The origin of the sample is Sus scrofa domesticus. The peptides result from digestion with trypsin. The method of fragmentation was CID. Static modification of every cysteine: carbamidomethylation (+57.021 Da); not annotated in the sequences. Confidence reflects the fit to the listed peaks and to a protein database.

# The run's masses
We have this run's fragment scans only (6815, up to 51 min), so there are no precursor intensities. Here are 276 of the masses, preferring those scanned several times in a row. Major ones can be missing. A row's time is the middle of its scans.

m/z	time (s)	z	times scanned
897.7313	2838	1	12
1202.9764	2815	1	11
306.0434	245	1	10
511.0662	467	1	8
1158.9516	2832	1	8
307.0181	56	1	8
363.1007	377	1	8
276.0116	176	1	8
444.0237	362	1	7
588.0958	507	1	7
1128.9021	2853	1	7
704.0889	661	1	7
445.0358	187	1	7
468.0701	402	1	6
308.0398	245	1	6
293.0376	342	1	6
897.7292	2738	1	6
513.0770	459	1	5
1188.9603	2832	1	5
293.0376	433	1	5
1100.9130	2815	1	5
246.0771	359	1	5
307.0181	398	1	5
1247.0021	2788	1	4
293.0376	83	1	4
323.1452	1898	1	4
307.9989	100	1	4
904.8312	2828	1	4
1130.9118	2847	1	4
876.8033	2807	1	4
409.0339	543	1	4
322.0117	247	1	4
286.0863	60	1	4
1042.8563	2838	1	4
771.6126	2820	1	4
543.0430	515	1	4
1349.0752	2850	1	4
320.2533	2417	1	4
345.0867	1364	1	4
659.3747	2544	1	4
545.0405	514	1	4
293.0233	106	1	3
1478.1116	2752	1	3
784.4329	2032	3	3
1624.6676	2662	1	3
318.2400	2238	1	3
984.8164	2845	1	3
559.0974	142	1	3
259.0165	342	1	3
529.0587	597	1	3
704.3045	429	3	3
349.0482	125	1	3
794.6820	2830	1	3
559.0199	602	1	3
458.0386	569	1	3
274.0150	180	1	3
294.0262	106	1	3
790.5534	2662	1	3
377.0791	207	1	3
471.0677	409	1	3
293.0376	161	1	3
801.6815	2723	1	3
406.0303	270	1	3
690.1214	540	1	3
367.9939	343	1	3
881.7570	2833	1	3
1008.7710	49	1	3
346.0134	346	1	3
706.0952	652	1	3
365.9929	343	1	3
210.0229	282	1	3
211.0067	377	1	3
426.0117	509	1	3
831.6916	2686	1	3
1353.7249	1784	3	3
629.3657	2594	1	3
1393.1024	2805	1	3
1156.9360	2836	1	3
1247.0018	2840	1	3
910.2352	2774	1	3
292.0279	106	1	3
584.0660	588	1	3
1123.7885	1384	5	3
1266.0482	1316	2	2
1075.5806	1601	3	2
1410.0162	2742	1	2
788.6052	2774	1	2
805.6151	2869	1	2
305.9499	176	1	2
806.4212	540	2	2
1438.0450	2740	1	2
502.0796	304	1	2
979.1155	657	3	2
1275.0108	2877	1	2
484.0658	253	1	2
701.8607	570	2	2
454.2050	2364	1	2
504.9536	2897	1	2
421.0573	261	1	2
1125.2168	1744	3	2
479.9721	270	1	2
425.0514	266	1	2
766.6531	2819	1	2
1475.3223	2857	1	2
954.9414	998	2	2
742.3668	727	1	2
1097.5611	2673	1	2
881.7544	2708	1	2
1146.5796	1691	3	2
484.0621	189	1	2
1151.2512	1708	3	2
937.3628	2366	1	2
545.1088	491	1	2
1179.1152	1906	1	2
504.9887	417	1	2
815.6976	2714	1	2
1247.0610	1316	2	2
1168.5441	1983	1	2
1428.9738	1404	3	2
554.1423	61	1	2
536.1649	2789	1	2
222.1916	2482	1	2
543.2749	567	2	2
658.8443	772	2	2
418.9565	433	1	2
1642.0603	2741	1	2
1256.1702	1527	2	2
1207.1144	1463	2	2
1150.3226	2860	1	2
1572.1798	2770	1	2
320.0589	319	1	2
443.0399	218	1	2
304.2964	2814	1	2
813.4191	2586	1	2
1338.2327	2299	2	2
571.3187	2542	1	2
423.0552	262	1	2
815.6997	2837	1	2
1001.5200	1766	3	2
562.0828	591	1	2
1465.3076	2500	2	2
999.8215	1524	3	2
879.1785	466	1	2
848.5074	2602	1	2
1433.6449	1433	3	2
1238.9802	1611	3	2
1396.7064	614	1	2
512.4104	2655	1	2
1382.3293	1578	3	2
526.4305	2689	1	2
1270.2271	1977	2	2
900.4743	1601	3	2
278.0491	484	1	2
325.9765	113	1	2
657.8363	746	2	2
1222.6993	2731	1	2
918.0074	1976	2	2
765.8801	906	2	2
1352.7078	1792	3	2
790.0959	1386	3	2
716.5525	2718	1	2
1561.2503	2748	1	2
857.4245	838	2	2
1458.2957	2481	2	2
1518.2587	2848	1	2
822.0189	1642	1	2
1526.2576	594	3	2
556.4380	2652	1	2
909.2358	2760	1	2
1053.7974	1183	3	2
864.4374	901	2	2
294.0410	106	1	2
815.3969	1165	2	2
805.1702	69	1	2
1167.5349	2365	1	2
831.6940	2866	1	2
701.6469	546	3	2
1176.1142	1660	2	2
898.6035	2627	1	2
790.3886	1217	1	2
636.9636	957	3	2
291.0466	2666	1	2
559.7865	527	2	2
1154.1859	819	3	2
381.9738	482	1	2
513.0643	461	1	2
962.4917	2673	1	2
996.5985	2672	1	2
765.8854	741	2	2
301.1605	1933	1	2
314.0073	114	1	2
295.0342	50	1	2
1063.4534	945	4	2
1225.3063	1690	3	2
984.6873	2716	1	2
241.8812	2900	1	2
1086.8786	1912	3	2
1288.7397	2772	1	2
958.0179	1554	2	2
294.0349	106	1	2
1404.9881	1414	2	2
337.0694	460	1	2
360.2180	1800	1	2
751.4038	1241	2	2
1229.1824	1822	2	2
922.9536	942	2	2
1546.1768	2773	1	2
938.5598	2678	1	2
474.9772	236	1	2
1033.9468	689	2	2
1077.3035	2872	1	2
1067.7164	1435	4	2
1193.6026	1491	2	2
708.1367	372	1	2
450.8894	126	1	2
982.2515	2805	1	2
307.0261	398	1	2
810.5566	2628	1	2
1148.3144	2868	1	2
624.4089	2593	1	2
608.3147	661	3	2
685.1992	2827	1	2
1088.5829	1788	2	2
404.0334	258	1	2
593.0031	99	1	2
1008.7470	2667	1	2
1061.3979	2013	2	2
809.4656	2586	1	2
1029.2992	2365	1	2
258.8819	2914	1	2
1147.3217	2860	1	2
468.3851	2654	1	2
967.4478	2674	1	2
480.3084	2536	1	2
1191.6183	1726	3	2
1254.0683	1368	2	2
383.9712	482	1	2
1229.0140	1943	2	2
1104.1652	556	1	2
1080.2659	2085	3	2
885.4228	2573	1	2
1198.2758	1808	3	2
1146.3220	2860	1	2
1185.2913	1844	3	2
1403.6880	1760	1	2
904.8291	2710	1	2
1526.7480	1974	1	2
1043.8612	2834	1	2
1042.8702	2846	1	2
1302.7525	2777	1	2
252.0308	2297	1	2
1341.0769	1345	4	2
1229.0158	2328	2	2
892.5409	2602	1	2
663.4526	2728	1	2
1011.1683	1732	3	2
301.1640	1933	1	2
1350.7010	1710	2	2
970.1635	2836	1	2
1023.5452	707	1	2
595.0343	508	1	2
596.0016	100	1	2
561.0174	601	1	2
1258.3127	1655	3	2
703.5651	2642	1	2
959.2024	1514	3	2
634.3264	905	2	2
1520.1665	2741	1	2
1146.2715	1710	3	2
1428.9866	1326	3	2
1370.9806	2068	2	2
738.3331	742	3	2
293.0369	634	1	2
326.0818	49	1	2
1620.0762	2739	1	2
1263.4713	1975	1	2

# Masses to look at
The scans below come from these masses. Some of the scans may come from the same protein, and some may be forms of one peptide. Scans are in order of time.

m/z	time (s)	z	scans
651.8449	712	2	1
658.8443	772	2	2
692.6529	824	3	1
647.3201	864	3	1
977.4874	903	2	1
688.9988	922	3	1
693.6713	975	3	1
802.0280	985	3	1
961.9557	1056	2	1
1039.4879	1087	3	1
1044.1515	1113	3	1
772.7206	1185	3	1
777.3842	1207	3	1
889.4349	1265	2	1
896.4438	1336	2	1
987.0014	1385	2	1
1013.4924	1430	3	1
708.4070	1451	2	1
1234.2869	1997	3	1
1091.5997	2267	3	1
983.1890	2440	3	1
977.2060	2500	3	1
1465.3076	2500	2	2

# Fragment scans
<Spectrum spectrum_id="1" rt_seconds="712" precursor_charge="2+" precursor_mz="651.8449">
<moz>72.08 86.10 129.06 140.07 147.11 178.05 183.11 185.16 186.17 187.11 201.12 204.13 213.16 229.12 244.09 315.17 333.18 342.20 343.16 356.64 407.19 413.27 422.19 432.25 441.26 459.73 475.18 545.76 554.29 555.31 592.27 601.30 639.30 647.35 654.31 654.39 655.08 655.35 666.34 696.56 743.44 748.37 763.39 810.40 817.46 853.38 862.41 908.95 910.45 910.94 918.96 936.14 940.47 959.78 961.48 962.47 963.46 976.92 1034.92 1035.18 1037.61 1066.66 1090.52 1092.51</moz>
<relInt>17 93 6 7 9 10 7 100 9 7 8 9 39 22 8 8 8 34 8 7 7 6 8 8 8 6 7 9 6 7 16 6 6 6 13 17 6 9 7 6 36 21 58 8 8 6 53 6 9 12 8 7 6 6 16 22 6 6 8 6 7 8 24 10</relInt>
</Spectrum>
Matches:
1. IVEVNGVCVEGK, high, 99%
Source protein: Na(+)/H(+) exchange regulatory cofactor NHE-RF (NHERF1, A0A4X1SHQ2)
Interpreted peaks: 72.08 [V immonium], 86.10 [L/I immonium], 185.16 [a2], 187.11 [y2-17], 201.12 [int. VE-28], 204.13 [y2], 213.16 [b2], 229.12 [int. VE], 315.17 [y3-18], 333.18 [y3], 342.20 [b3], 343.16 [int. EVN], 413.27 [a4], 432.25 [y4], 441.26 [b4], 545.76 [y10^2], 555.31 [b5], 592.27 [y5], 748.37 [y7], 862.41 [y8], 961.48 [y9], 1090.52 [y10]

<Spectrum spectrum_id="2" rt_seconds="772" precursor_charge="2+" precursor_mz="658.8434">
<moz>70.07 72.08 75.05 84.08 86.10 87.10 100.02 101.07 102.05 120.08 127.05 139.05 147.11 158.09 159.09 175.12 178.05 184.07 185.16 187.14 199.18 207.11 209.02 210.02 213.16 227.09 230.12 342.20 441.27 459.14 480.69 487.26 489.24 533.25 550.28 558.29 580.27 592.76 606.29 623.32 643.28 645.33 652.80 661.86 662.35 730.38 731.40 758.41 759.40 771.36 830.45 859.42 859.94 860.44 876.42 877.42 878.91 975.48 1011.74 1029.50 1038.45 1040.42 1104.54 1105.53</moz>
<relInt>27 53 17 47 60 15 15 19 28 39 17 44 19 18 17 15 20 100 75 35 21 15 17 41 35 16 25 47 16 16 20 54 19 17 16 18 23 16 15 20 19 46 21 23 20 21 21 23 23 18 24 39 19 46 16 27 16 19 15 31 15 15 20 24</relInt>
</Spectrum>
Matches:
1. IVEVNGVCVE[Methyl]GK, low, 40%
Source protein: Na(+)/H(+) exchange regulatory cofactor NHE-RF (NHERF1, A0A4X1SHQ2), if the peptide is right
Interpreted peaks: 72.08 [V immonium], 84.08 [K-17 immonium], 86.10 [L/I immonium], 102.05 [E immonium], 147.11 [y1], 185.16 [a2], 213.16 [b2], 342.20 [b3], 441.27 [b4], 606.29 [y5], 876.42 [y8], 975.48 [y9], 1104.54 [y10]

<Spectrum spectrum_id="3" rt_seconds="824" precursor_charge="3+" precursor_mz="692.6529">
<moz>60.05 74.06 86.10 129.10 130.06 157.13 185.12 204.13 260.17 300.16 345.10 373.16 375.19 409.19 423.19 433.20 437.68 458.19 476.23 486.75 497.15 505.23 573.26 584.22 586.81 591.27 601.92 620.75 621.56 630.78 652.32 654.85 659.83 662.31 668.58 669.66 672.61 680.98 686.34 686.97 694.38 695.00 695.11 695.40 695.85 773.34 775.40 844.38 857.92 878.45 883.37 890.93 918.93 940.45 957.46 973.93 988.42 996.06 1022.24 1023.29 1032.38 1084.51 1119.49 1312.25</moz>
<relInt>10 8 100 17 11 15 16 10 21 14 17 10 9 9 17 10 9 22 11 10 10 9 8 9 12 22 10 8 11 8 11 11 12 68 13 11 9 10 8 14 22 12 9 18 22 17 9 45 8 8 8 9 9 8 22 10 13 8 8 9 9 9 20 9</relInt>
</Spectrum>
Matches:
1. GDRSEDLAINDDLADTDAR[Methyl], very low, 35%
Source protein: Annexin A1 (ANXA1, P19619), if the peptide is right
Interpreted peaks: 60.05 [S immonium], 74.06 [T immonium], 86.10 [L/I immonium], 260.17 [y2], 300.16 [int. DLA], 345.10 [int. NDD], 375.19 [y3], 458.19 [int. INDD], 573.26 [y5-18], 591.27 [y5], 652.32 [y12^2], 662.31 [y6], 686.97 [parent-17^3], 773.34 [b7], 775.40 [y7], 844.38 [b8], 940.45 [b9-17], 957.46 [b9], 988.42 [y9-17], 1119.49 [y10]

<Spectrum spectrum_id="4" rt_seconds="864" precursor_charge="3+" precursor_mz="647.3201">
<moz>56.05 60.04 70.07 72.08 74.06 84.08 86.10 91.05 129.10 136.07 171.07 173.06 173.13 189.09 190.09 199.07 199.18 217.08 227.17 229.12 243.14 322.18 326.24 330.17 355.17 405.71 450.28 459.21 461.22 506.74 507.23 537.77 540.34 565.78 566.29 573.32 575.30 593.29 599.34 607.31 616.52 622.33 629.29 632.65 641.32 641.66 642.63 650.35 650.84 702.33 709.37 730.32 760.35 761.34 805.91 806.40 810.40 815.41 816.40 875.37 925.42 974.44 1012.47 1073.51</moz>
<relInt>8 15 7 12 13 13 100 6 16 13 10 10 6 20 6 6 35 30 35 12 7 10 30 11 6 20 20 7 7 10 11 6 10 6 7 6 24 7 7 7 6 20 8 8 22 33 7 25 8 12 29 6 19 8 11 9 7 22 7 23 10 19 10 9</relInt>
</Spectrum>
Matches:
1. TDLEKDIISDTSGDFRK, high, 99%
Source protein: Annexin A2 (ANXA2, P19620)
Interpreted peaks: 60.04 [S immonium], 74.06 [T immonium], 86.10 [L/I immonium], 189.09 [a2], 199.07 [b2-18], 199.18 [int. II-28], 217.08 [b2], 227.17 [int. II], 229.12 [int. DL], 330.17 [b3], 405.71 [y7^2], 450.28 [y3], 459.21 [b4], 506.74 [y9^2], 565.78 [b10^2], 566.29 [b10^2 M+1], 575.30 [y15^3], 607.31 [b11-18^2], 622.33 [y5], 641.32 [parent-18^3], 641.66 [parent-17^3], 702.33 [b6], 709.37 [y6], 805.91 [y14^2], 810.40 [y7], 815.41 [b7], 925.42 [y8], 1012.47 [y9]

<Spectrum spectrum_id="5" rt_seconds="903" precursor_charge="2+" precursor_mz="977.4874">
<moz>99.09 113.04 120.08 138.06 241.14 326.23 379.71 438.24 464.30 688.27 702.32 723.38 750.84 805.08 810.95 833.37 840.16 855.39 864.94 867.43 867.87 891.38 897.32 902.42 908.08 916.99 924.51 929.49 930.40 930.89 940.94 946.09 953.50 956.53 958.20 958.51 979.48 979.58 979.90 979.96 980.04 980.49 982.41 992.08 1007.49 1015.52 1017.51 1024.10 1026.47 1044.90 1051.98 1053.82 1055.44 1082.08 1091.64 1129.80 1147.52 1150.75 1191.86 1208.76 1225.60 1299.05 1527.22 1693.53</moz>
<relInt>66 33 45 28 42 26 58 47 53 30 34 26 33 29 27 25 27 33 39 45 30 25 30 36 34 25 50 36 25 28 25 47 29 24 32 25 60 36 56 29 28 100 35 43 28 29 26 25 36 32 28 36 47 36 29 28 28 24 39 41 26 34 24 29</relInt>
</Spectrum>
Matches:
1. TDLEKDIISDTSGDFR[Methyl]K, low, 40%
Source protein: Annexin A2 (ANXA2, P19620), if the peptide is right
Interpreted peaks: 120.08 [F immonium], 464.30 [y3], 702.32 [b6], 723.38 [y6], 1015.52 [b9], 1026.47 [y9]

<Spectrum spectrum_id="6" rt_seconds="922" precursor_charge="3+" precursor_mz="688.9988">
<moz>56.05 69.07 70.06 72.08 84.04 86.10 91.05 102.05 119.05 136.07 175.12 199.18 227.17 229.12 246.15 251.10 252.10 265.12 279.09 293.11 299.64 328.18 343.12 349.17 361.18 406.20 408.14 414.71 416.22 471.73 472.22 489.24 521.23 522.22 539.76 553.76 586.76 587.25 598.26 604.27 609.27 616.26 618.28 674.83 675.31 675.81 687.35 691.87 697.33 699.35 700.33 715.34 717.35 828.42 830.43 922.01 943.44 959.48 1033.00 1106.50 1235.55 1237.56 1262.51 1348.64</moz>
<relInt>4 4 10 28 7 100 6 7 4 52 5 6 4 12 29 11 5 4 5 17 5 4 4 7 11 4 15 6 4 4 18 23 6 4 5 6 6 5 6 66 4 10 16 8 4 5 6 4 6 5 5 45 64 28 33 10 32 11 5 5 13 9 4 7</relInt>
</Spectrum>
Matches:
1. RAEDGSVIDYELIDQDAR, high, 99%
Source protein: Annexin A2 (ANXA2, P19620)
Interpreted peaks: 72.08 [V immonium], 84.04 [E-18 immonium], 86.10 [L/I immonium], 136.07 [Y immonium], 175.12 [y1], 199.18 [int. LI-28], 227.17 [int. LI], 229.12 [int. ID], 246.15 [y2], 265.12 [int. YE-28], 293.11 [int. YE], 299.64 [b6-18^2], 328.18 [int. VID], 349.17 [b7-18^2], 361.18 [y3], 406.20 [b8-17^2], 408.14 [int. DYE], 414.71 [b8^2], 471.73 [y8-17^2], 472.22 [b4], 489.24 [y4], 521.23 [int. IDYE], 553.76 [b10^2], 587.25 [y5-17], 598.26 [b6-18], 604.27 [y5], 609.27 [b11-18^2], 616.26 [b6], 618.28 [b11^2], 674.83 [b12^2], 697.33 [b7-18], 699.35 [y6-18], 700.33 [y6-17], 715.34 [b7], 717.35 [y6], 828.42 [b8], 830.43 [y7], 943.44 [b9], 959.48 [y8], 1106.50 [b10], 1235.55 [b11], 1237.56 [y10], 1348.64 [b12]

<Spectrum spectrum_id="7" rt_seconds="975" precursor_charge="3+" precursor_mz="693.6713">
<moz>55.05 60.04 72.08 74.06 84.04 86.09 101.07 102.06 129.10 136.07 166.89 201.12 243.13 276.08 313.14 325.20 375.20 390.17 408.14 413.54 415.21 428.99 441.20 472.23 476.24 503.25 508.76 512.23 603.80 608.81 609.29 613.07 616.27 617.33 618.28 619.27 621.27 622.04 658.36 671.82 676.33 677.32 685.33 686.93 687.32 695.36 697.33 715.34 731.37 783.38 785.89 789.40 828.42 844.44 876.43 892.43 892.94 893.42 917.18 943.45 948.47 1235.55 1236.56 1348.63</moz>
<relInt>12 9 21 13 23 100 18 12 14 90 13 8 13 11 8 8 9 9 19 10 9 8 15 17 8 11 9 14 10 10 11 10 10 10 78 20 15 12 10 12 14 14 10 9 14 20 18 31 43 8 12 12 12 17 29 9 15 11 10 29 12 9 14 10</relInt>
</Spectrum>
Matches: none found

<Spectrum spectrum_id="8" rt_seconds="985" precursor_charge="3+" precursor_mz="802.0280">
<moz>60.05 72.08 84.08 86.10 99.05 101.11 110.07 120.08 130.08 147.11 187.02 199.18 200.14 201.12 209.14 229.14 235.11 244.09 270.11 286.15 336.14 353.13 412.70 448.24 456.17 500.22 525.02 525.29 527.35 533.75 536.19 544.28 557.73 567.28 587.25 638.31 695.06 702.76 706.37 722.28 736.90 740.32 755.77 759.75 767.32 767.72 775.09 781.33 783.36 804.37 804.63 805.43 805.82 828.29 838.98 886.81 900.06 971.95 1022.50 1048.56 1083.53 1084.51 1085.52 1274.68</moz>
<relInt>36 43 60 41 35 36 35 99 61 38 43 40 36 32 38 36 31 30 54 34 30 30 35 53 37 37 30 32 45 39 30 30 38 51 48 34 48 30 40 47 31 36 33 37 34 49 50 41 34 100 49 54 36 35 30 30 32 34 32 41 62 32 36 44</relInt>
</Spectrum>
Matches: unidentified

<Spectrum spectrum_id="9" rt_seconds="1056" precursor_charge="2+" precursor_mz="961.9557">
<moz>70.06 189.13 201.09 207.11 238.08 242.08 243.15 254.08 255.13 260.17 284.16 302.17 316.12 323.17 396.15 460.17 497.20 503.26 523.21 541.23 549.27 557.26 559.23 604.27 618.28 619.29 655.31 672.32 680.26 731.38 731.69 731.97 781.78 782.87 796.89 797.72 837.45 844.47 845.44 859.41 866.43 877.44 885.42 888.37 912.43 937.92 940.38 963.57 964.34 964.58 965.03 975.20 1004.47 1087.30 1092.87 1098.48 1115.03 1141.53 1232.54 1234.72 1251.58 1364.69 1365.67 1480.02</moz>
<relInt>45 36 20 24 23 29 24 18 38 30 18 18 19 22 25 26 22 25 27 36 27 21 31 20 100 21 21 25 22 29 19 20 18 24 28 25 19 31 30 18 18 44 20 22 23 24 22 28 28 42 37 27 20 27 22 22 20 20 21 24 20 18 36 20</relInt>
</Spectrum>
Matches: unknown

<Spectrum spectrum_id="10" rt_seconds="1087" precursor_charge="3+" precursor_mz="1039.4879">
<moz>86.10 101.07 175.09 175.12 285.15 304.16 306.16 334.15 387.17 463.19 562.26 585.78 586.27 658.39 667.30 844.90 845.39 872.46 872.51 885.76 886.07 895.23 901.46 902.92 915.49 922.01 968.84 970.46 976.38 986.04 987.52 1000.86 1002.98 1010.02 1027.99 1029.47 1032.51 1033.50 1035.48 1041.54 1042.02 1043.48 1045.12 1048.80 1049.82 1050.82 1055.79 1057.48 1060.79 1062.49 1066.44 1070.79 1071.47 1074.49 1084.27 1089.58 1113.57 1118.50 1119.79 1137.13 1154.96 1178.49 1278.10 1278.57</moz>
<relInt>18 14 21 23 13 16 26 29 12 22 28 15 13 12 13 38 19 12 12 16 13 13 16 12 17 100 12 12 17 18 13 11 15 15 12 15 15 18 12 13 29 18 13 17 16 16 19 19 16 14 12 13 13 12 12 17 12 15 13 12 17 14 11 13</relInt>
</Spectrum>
Matches:
1. FWEVISDEHGIDPTGTYHGDSDLQLER, fairly high, 90%
Source protein: a variant or close relative of Tubulin beta chain (TUBB, Q767L7)
Interpreted peaks: 86.10 [L/I immonium], 101.07 [Q immonium], 175.12 [y1], 304.16 [y2], 306.16 [a2], 334.15 [b2], 463.19 [b3], 562.26 [b4], 658.39 [y5], 844.90 [y15^2], 1032.51 [y9], 1033.50 [parent-18^3], 1062.49 [b19-18^2], 1071.47 [b19^2], 1278.10 [y23^2]

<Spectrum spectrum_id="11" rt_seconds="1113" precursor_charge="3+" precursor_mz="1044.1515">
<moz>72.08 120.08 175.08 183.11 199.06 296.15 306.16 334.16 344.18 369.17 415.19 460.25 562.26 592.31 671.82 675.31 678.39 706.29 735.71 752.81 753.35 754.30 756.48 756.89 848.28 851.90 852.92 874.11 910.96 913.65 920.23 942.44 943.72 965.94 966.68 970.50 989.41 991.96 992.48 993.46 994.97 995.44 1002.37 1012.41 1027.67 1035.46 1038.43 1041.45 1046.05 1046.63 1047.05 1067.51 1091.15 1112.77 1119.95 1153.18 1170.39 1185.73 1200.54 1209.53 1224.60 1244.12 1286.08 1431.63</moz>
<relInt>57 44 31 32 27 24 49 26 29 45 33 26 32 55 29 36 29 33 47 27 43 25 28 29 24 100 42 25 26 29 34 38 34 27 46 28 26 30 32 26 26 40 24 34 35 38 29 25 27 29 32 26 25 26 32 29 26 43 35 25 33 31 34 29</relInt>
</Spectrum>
Matches: none found

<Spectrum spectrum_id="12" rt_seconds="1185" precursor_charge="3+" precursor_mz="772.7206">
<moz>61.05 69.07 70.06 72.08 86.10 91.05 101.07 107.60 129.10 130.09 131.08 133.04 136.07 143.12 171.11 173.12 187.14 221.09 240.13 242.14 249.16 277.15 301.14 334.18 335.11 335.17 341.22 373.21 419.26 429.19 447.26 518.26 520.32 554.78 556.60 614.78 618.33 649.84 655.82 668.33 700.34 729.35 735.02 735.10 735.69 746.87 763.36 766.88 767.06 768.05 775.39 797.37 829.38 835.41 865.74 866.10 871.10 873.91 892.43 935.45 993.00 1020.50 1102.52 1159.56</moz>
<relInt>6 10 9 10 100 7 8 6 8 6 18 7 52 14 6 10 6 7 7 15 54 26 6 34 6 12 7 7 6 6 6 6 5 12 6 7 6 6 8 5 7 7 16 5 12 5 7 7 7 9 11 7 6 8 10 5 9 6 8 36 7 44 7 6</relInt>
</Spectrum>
Matches:
1. LYGISLCQAILDETKGDYEK, fairly high, 90%
Source protein: Annexin A1 (ANXA1, P19619)
Interpreted peaks: 86.10 [L/I immonium], 101.07 [Q immonium], 129.10 [y1-18], 130.09 [y1-17], 133.04 [C(cam) immonium], 136.07 [Y immonium], 249.16 [a2], 277.15 [b2], 334.18 [b3], 419.26 [a4], 447.26 [b4], 655.82 [y11^2], 746.87 [y13-17^2], 767.06 [parent-17^3], 935.45 [b8], 1020.50 [y18^2]

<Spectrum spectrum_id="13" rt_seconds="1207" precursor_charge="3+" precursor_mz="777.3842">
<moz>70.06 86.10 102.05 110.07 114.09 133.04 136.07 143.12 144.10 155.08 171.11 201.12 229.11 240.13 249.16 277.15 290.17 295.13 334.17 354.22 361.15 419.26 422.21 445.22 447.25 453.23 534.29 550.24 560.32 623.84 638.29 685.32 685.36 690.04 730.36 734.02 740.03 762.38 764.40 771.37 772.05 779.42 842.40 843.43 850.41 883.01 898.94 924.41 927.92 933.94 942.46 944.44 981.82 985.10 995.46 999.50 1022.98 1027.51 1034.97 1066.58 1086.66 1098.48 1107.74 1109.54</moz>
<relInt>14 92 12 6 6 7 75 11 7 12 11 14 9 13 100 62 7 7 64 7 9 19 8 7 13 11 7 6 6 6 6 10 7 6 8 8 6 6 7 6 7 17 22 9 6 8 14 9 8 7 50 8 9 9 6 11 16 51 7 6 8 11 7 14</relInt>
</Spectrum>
Matches:
1. LYGISLCQAILDETKGDYE[Methyl]K, very low, 35%
Source protein: Annexin A1 (ANXA1, P19619), if the peptide is right
Interpreted peaks: 86.10 [L/I immonium], 102.05 [E immonium], 133.04 [C(cam) immonium], 136.07 [Y immonium], 249.16 [a2], 277.15 [b2], 290.17 [y2], 334.17 [b3], 419.26 [a4], 447.25 [b4], 453.23 [y3], 534.29 [b5], 550.24 [y4-18], 762.38 [y13^2], 842.40 [y14^2], 898.94 [y15^2], 933.94 [y16-17^2], 942.46 [y16^2], 1027.51 [y18^2], 1098.48 [y9]

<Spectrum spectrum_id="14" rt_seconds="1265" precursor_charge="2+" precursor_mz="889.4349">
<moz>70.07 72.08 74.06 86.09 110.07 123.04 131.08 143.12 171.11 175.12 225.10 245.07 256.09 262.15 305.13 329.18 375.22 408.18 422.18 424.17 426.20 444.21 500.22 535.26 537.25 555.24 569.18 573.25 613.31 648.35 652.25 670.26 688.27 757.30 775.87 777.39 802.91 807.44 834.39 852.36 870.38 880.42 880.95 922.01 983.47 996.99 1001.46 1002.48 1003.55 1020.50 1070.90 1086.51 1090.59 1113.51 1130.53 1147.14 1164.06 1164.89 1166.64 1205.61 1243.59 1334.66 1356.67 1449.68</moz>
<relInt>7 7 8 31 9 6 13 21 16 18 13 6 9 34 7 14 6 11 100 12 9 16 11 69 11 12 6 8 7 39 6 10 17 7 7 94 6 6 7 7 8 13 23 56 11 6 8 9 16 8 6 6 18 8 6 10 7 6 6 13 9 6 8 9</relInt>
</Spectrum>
Matches:
1. GLGTDEDSLIEIICSR, high, 99%
Source protein: Annexin A2 (ANXA2, P19620)
Interpreted peaks: 86.09 [L/I immonium], 143.12 [a2], 171.11 [b2], 175.12 [y1], 262.15 [y2], 329.18 [b4], 422.18 [y3], 426.20 [b5-18], 444.21 [b5], 535.26 [y4], 555.24 [b6-18], 573.25 [b6], 648.35 [y5], 670.26 [b7-18], 688.27 [b7], 757.30 [b8-18], 775.87 [y13^2], 777.39 [y6], 870.38 [b9-18], 880.42 [parent-18^2], 983.47 [b10-18], 1001.46 [b10], 1003.55 [y8], 1090.59 [y9], 1130.53 [b11], 1205.61 [y10], 1243.59 [b12], 1334.66 [y11], 1356.67 [b13], 1449.68 [y12]

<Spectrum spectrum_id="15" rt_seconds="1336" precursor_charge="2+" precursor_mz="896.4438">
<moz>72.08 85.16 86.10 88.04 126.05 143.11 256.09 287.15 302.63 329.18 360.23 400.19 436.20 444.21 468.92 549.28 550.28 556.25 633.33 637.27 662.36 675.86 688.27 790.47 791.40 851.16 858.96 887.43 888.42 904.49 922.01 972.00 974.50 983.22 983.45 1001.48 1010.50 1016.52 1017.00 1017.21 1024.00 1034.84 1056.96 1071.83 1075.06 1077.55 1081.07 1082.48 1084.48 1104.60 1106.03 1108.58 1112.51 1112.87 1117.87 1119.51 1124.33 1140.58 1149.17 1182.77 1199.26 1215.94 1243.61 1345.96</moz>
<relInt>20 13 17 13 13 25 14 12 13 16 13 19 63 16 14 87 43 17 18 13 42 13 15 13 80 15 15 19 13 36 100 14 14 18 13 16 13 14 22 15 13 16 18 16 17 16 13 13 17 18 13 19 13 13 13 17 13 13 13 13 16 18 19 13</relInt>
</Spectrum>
Against scan 14, the neutral mass is about 14.02 Da heavier. Shared peaks include that scan's b4, b5, b7, b10 and b12. Moved by the same mass: scan 14's y3 to 436.20, y4 to 549.28, y5 to 662.36, y6 to 791.40, y9 to 1104.60.
Matches:
1. GLGTDEDSLIEIICSR[Methyl], fairly high, 90%
Source protein: Annexin A2 (ANXA2, P19620)
Interpreted peaks: 86.10 [L/I immonium], 88.04 [D immonium], 329.18 [b4], 436.20 [y3], 444.21 [b5], 549.28 [y4], 662.36 [y5], 688.27 [b7], 791.40 [y6], 887.43 [parent-18^2], 904.49 [y7], 983.45 [b10-18], 1001.48 [b10], 1104.60 [y9], 1112.51 [b11-18], 1243.61 [b12]

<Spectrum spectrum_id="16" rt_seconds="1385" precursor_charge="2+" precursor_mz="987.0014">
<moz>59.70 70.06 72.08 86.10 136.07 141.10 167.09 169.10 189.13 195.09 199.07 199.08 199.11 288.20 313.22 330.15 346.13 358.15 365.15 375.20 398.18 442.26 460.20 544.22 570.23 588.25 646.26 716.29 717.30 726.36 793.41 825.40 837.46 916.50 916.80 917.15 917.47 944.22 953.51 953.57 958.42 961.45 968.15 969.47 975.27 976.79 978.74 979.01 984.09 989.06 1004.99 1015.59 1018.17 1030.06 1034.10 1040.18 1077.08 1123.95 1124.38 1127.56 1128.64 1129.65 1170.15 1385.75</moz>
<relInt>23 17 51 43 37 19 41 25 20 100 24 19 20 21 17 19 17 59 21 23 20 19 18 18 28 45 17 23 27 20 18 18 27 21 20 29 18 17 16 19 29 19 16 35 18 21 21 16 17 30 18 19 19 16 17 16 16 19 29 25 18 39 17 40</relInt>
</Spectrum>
Matches:
1. GHYTEGAELVDSVLDVVR[Methyl], very low, 35%
Source protein: Tubulin beta chain (TUBB, Q767L7) (or a close relative), if the peptide is right
Interpreted peaks: 72.08 [V immonium], 86.10 [L/I immonium], 136.07 [Y immonium], 167.09 [a2], 189.13 [y1], 195.09 [b2], 288.20 [y2], 330.15 [a3], 358.15 [b3], 570.23 [b5-18], 588.25 [b5], 716.29 [b7], 916.50 [y8], 958.42 [b9], 1015.59 [y9], 1128.64 [y10], 1385.75 [y13]

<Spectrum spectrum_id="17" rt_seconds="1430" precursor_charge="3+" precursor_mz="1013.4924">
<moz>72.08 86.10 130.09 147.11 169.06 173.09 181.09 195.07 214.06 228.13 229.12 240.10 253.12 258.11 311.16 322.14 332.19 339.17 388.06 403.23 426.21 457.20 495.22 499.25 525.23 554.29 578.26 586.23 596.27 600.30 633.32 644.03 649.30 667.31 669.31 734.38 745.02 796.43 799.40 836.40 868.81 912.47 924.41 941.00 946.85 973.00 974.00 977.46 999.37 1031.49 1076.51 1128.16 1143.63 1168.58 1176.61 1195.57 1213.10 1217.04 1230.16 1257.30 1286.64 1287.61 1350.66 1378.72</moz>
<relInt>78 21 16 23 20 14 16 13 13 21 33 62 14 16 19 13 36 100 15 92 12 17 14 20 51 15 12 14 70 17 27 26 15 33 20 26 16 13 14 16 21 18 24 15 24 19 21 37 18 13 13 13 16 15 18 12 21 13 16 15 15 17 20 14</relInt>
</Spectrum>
Matches:
1. [Gln->pyro-Glu]-QQVEGAAQEAVTAAGAAAQQVVDQTTEAGQK, high, 99%
Source protein: Adiposis regulatory factor (ADIRF, A0A8D1K8D8)
Interpreted peaks: 72.08 [V immonium], 130.09 [y1-17], 147.11 [y1], 173.09 [int. TA], 229.12 [int. VE], 240.10 [b2], 258.11 [int. QE], 322.14 [b3-17], 332.19 [y3], 339.17 [b3], 403.23 [y4], 525.23 [b5], 578.26 [b6-18], 596.27 [b6], 633.32 [y6], 649.30 [b7-18], 667.31 [b7], 734.38 [y7], 924.41 [b9], 973.00 [y20^2], 977.46 [y9], 1076.51 [y10], 1195.57 [b12], 1213.10 [y25-18^2], 1286.64 [y12-17], 1350.66 [y28^2]

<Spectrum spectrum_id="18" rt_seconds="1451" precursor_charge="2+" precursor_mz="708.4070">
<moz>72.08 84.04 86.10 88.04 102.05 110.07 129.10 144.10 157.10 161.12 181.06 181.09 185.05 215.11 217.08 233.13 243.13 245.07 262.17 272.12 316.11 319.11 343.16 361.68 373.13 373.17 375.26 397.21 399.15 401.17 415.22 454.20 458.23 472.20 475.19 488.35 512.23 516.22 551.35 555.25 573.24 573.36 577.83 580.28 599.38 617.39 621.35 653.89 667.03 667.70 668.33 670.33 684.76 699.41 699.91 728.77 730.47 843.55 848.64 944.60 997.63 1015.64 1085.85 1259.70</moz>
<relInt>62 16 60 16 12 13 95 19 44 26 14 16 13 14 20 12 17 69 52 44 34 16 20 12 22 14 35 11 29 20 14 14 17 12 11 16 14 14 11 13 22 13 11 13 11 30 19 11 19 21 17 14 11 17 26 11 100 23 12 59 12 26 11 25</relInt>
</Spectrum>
Matches: not identified

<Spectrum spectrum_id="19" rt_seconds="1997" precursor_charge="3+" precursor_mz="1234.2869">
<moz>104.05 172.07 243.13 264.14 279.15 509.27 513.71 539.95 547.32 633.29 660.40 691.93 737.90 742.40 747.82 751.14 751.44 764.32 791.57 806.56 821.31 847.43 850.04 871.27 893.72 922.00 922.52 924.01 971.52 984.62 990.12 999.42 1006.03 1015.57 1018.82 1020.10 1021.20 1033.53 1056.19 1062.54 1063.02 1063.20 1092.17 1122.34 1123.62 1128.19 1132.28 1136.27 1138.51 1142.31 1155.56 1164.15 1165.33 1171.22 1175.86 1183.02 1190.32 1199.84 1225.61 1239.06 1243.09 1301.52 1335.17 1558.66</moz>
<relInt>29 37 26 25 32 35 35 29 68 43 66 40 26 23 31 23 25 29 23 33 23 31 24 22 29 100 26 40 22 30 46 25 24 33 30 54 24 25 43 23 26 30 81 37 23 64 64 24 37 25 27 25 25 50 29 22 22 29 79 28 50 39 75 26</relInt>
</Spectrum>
Matches:
1. [Gln->pyro-Glu]-QYLAQEGVIDQISNIIVGADSDPFSSFYLPGFVK, low, 60%
Source protein: 26S proteasome non-ATPase regulatory subunit 5 (PSMD5, A0A4X1UT36), if the peptide is right
Interpreted peaks: 547.32 [y5], 660.40 [y6]

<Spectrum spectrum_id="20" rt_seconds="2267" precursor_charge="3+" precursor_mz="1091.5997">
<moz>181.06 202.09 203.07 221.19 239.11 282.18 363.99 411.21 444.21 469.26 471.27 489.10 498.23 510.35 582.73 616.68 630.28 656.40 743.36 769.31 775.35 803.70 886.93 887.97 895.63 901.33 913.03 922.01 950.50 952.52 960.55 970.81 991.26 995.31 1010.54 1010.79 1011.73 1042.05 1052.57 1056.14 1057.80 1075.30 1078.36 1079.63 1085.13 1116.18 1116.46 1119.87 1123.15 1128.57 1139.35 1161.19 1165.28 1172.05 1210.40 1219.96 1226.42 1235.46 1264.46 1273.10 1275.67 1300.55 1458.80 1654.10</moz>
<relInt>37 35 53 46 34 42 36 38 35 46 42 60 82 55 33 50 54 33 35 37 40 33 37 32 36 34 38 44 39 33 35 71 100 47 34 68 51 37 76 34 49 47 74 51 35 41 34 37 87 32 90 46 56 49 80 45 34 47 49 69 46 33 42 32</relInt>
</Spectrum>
Matches:
1. DSQIADILSTAGNVITITIMPAFIFEHIIK via the M+1 peak, low, 55%
2. DSQIADILSTAGN[Deamidated]VITITIMPAFIFEHIIK, very low, 5%
The extra dalton could be deamidation or an isotope peak.
Source protein: Syndecan binding protein (SDCBP, A0A8D1PT18), if the peptide is right
Interpreted peaks for the leading candidate: 203.07 [b2], 444.21 [b4], 498.23 [b5-17], 510.35 [y4], 630.28 [b6], 743.36 [b7]

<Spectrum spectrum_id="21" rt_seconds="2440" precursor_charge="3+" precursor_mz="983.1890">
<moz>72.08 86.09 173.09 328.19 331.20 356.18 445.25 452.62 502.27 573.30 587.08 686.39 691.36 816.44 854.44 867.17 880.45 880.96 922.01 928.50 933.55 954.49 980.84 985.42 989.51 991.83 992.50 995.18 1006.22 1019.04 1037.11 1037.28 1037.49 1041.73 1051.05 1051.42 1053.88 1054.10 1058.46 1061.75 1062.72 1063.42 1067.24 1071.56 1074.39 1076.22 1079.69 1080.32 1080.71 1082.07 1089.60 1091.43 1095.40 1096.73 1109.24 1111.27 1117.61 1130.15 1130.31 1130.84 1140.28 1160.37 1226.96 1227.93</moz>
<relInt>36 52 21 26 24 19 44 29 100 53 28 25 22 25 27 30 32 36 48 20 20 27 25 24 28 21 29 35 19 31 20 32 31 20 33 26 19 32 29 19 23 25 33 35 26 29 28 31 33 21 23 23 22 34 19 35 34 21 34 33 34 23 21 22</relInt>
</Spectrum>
Matches:
1. VGAGAPVYMAAVLEYLTAEILELAGNAAR[Methyl], low, 40%
Source protein: a variant or close relative of Histone H2A (A0A8D0Z2X7), if the peptide is right
Interpreted peaks: 72.08 [V immonium], 86.09 [L/I immonium], 331.20 [y3], 445.25 [y4], 502.27 [y5], 573.30 [y6], 686.39 [y7], 922.01 [y17-18^2], 928.50 [y9]

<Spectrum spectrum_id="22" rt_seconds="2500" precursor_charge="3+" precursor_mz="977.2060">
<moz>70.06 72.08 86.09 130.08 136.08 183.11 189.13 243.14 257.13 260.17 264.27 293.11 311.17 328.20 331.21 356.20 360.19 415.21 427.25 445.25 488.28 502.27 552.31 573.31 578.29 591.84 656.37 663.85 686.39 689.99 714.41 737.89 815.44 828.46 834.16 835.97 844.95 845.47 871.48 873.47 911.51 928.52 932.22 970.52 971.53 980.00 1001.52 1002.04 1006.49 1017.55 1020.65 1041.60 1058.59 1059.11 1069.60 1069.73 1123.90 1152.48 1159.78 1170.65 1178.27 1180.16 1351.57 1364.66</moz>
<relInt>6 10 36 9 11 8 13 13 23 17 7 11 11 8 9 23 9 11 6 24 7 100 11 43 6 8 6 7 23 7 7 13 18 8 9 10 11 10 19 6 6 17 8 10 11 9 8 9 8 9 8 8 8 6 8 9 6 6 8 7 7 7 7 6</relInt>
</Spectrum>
Matches:
1. VGAGAPVYLAAVLEYLTAEILELAGNAAR[Methyl], fairly high, 90%
Source protein: Histone H2A (A0A8D0Z2X7)
Interpreted peaks: 72.08 [V immonium], 86.09 [L/I immonium], 136.08 [Y immonium], 189.13 [y1], 257.13 [int. NAA], 260.17 [y2], 293.11 [int. EY], 331.21 [y3], 360.19 [int. PVY], 445.25 [y4], 502.27 [y5], 552.31 [b7], 573.31 [y6], 686.39 [y7], 815.44 [y8], 828.46 [b9], 911.51 [y9-17], 928.52 [y9], 970.52 [b11], 971.53 [parent-17^3], 1041.60 [y10], 1069.60 [b12], 1170.65 [y11]

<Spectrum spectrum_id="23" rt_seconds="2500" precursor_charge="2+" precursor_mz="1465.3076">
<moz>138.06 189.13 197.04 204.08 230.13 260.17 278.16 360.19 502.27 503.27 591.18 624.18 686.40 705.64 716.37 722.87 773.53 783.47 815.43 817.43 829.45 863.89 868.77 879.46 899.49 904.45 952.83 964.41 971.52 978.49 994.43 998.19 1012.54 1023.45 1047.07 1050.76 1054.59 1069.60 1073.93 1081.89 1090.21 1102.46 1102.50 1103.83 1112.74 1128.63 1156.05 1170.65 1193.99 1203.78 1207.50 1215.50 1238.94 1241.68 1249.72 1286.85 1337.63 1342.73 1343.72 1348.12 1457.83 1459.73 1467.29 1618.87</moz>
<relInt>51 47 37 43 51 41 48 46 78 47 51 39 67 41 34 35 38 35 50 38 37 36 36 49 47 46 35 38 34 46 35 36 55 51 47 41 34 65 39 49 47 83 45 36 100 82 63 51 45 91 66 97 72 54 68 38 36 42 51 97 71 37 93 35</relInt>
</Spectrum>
Matches:
1. VGAGAPVYLAAVLEYLTAEILELAGNAAR[Methyl], very low, 35%
Source protein: Histone H2A (A0A8D0Z2X7), if the peptide is right
Interpreted peaks: 260.17 [y2], 502.27 [y5], 686.40 [y7], 815.43 [y8], 899.49 [b10], 971.52 [y18-18^2], 1069.60 [b12], 1170.65 [y11], 1241.68 [y12], 1342.73 [y13], 1618.87 [y15]

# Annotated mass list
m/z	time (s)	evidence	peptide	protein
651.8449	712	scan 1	IVEVNGVCVEGK	NHERF1
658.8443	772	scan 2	IVEVNGVCVE[Methyl]GK (only a guess)	NHERF1, if the peptide is right
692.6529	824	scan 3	GDRSEDLAINDDLADTDAR[Methyl] (only a guess)	ANXA1, if the peptide is right
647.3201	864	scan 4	TDLEKDIISDTSGDFRK	ANXA2
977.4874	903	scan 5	TDLEKDIISDTSGDFR[Methyl]K (only a guess)	ANXA2, if the peptide is right
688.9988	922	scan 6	RAEDGSVIDYELIDQDAR	ANXA2
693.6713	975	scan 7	unlabelled	-
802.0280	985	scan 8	unlabelled	-
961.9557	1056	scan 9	unlabelled	-
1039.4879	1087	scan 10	FWEVISDEHGIDPTGTYHGDSDLQLER	a variant or close relative of TUBB
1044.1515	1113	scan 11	unlabelled	-
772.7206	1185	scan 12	LYGISLCQAILDETKGDYEK	ANXA1
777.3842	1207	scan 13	LYGISLCQAILDETKGDYE[Methyl]K (only a guess)	ANXA1, if the peptide is right
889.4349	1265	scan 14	GLGTDEDSLIEIICSR	ANXA2
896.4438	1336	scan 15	GLGTDEDSLIEIICSR[Methyl]	ANXA2
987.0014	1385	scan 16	GHYTEGAELVDSVLDVVR[Methyl] (only a guess)	TUBB (or a close relative), if the peptide is right
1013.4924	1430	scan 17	[Gln->pyro-Glu]-QQVEGAAQEAVTAAGAAAQQVVDQTTEAGQK	ADIRF
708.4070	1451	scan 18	unlabelled	-
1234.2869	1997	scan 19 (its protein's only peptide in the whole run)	[Gln->pyro-Glu]-QYLAQEGVIDQISNIIVGADSDPFSSFYLPGFVK (uncertain)	PSMD5, if the peptide is right (rests on one peptide)
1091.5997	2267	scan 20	DSQIADILSTAGNVITITIMPAFIFEHIIK via the M+1 peak (uncertain)	SDCBP, if the peptide is right
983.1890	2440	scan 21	VGAGAPVYMAAVLEYLTAEILELAGNAAR[Methyl] (only a guess)	a variant or close relative of Histone H2A (A0A8D0Z2X7), if the peptide is right
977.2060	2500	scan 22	VGAGAPVYLAAVLEYLTAEILELAGNAAR[Methyl]	Histone H2A (A0A8D0Z2X7)
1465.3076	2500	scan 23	VGAGAPVYLAAVLEYLTAEILELAGNAAR[Methyl] (only a guess)	Histone H2A (A0A8D0Z2X7), if the peptide is right

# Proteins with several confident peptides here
- Scans 4, 6, 14 and 15: 3 peptides of Annexin A2 (ANXA2, P19620). These scans cover residues 120-135, 153-169 and 179-196 of its 339 residues. Scan 5 may belong here too.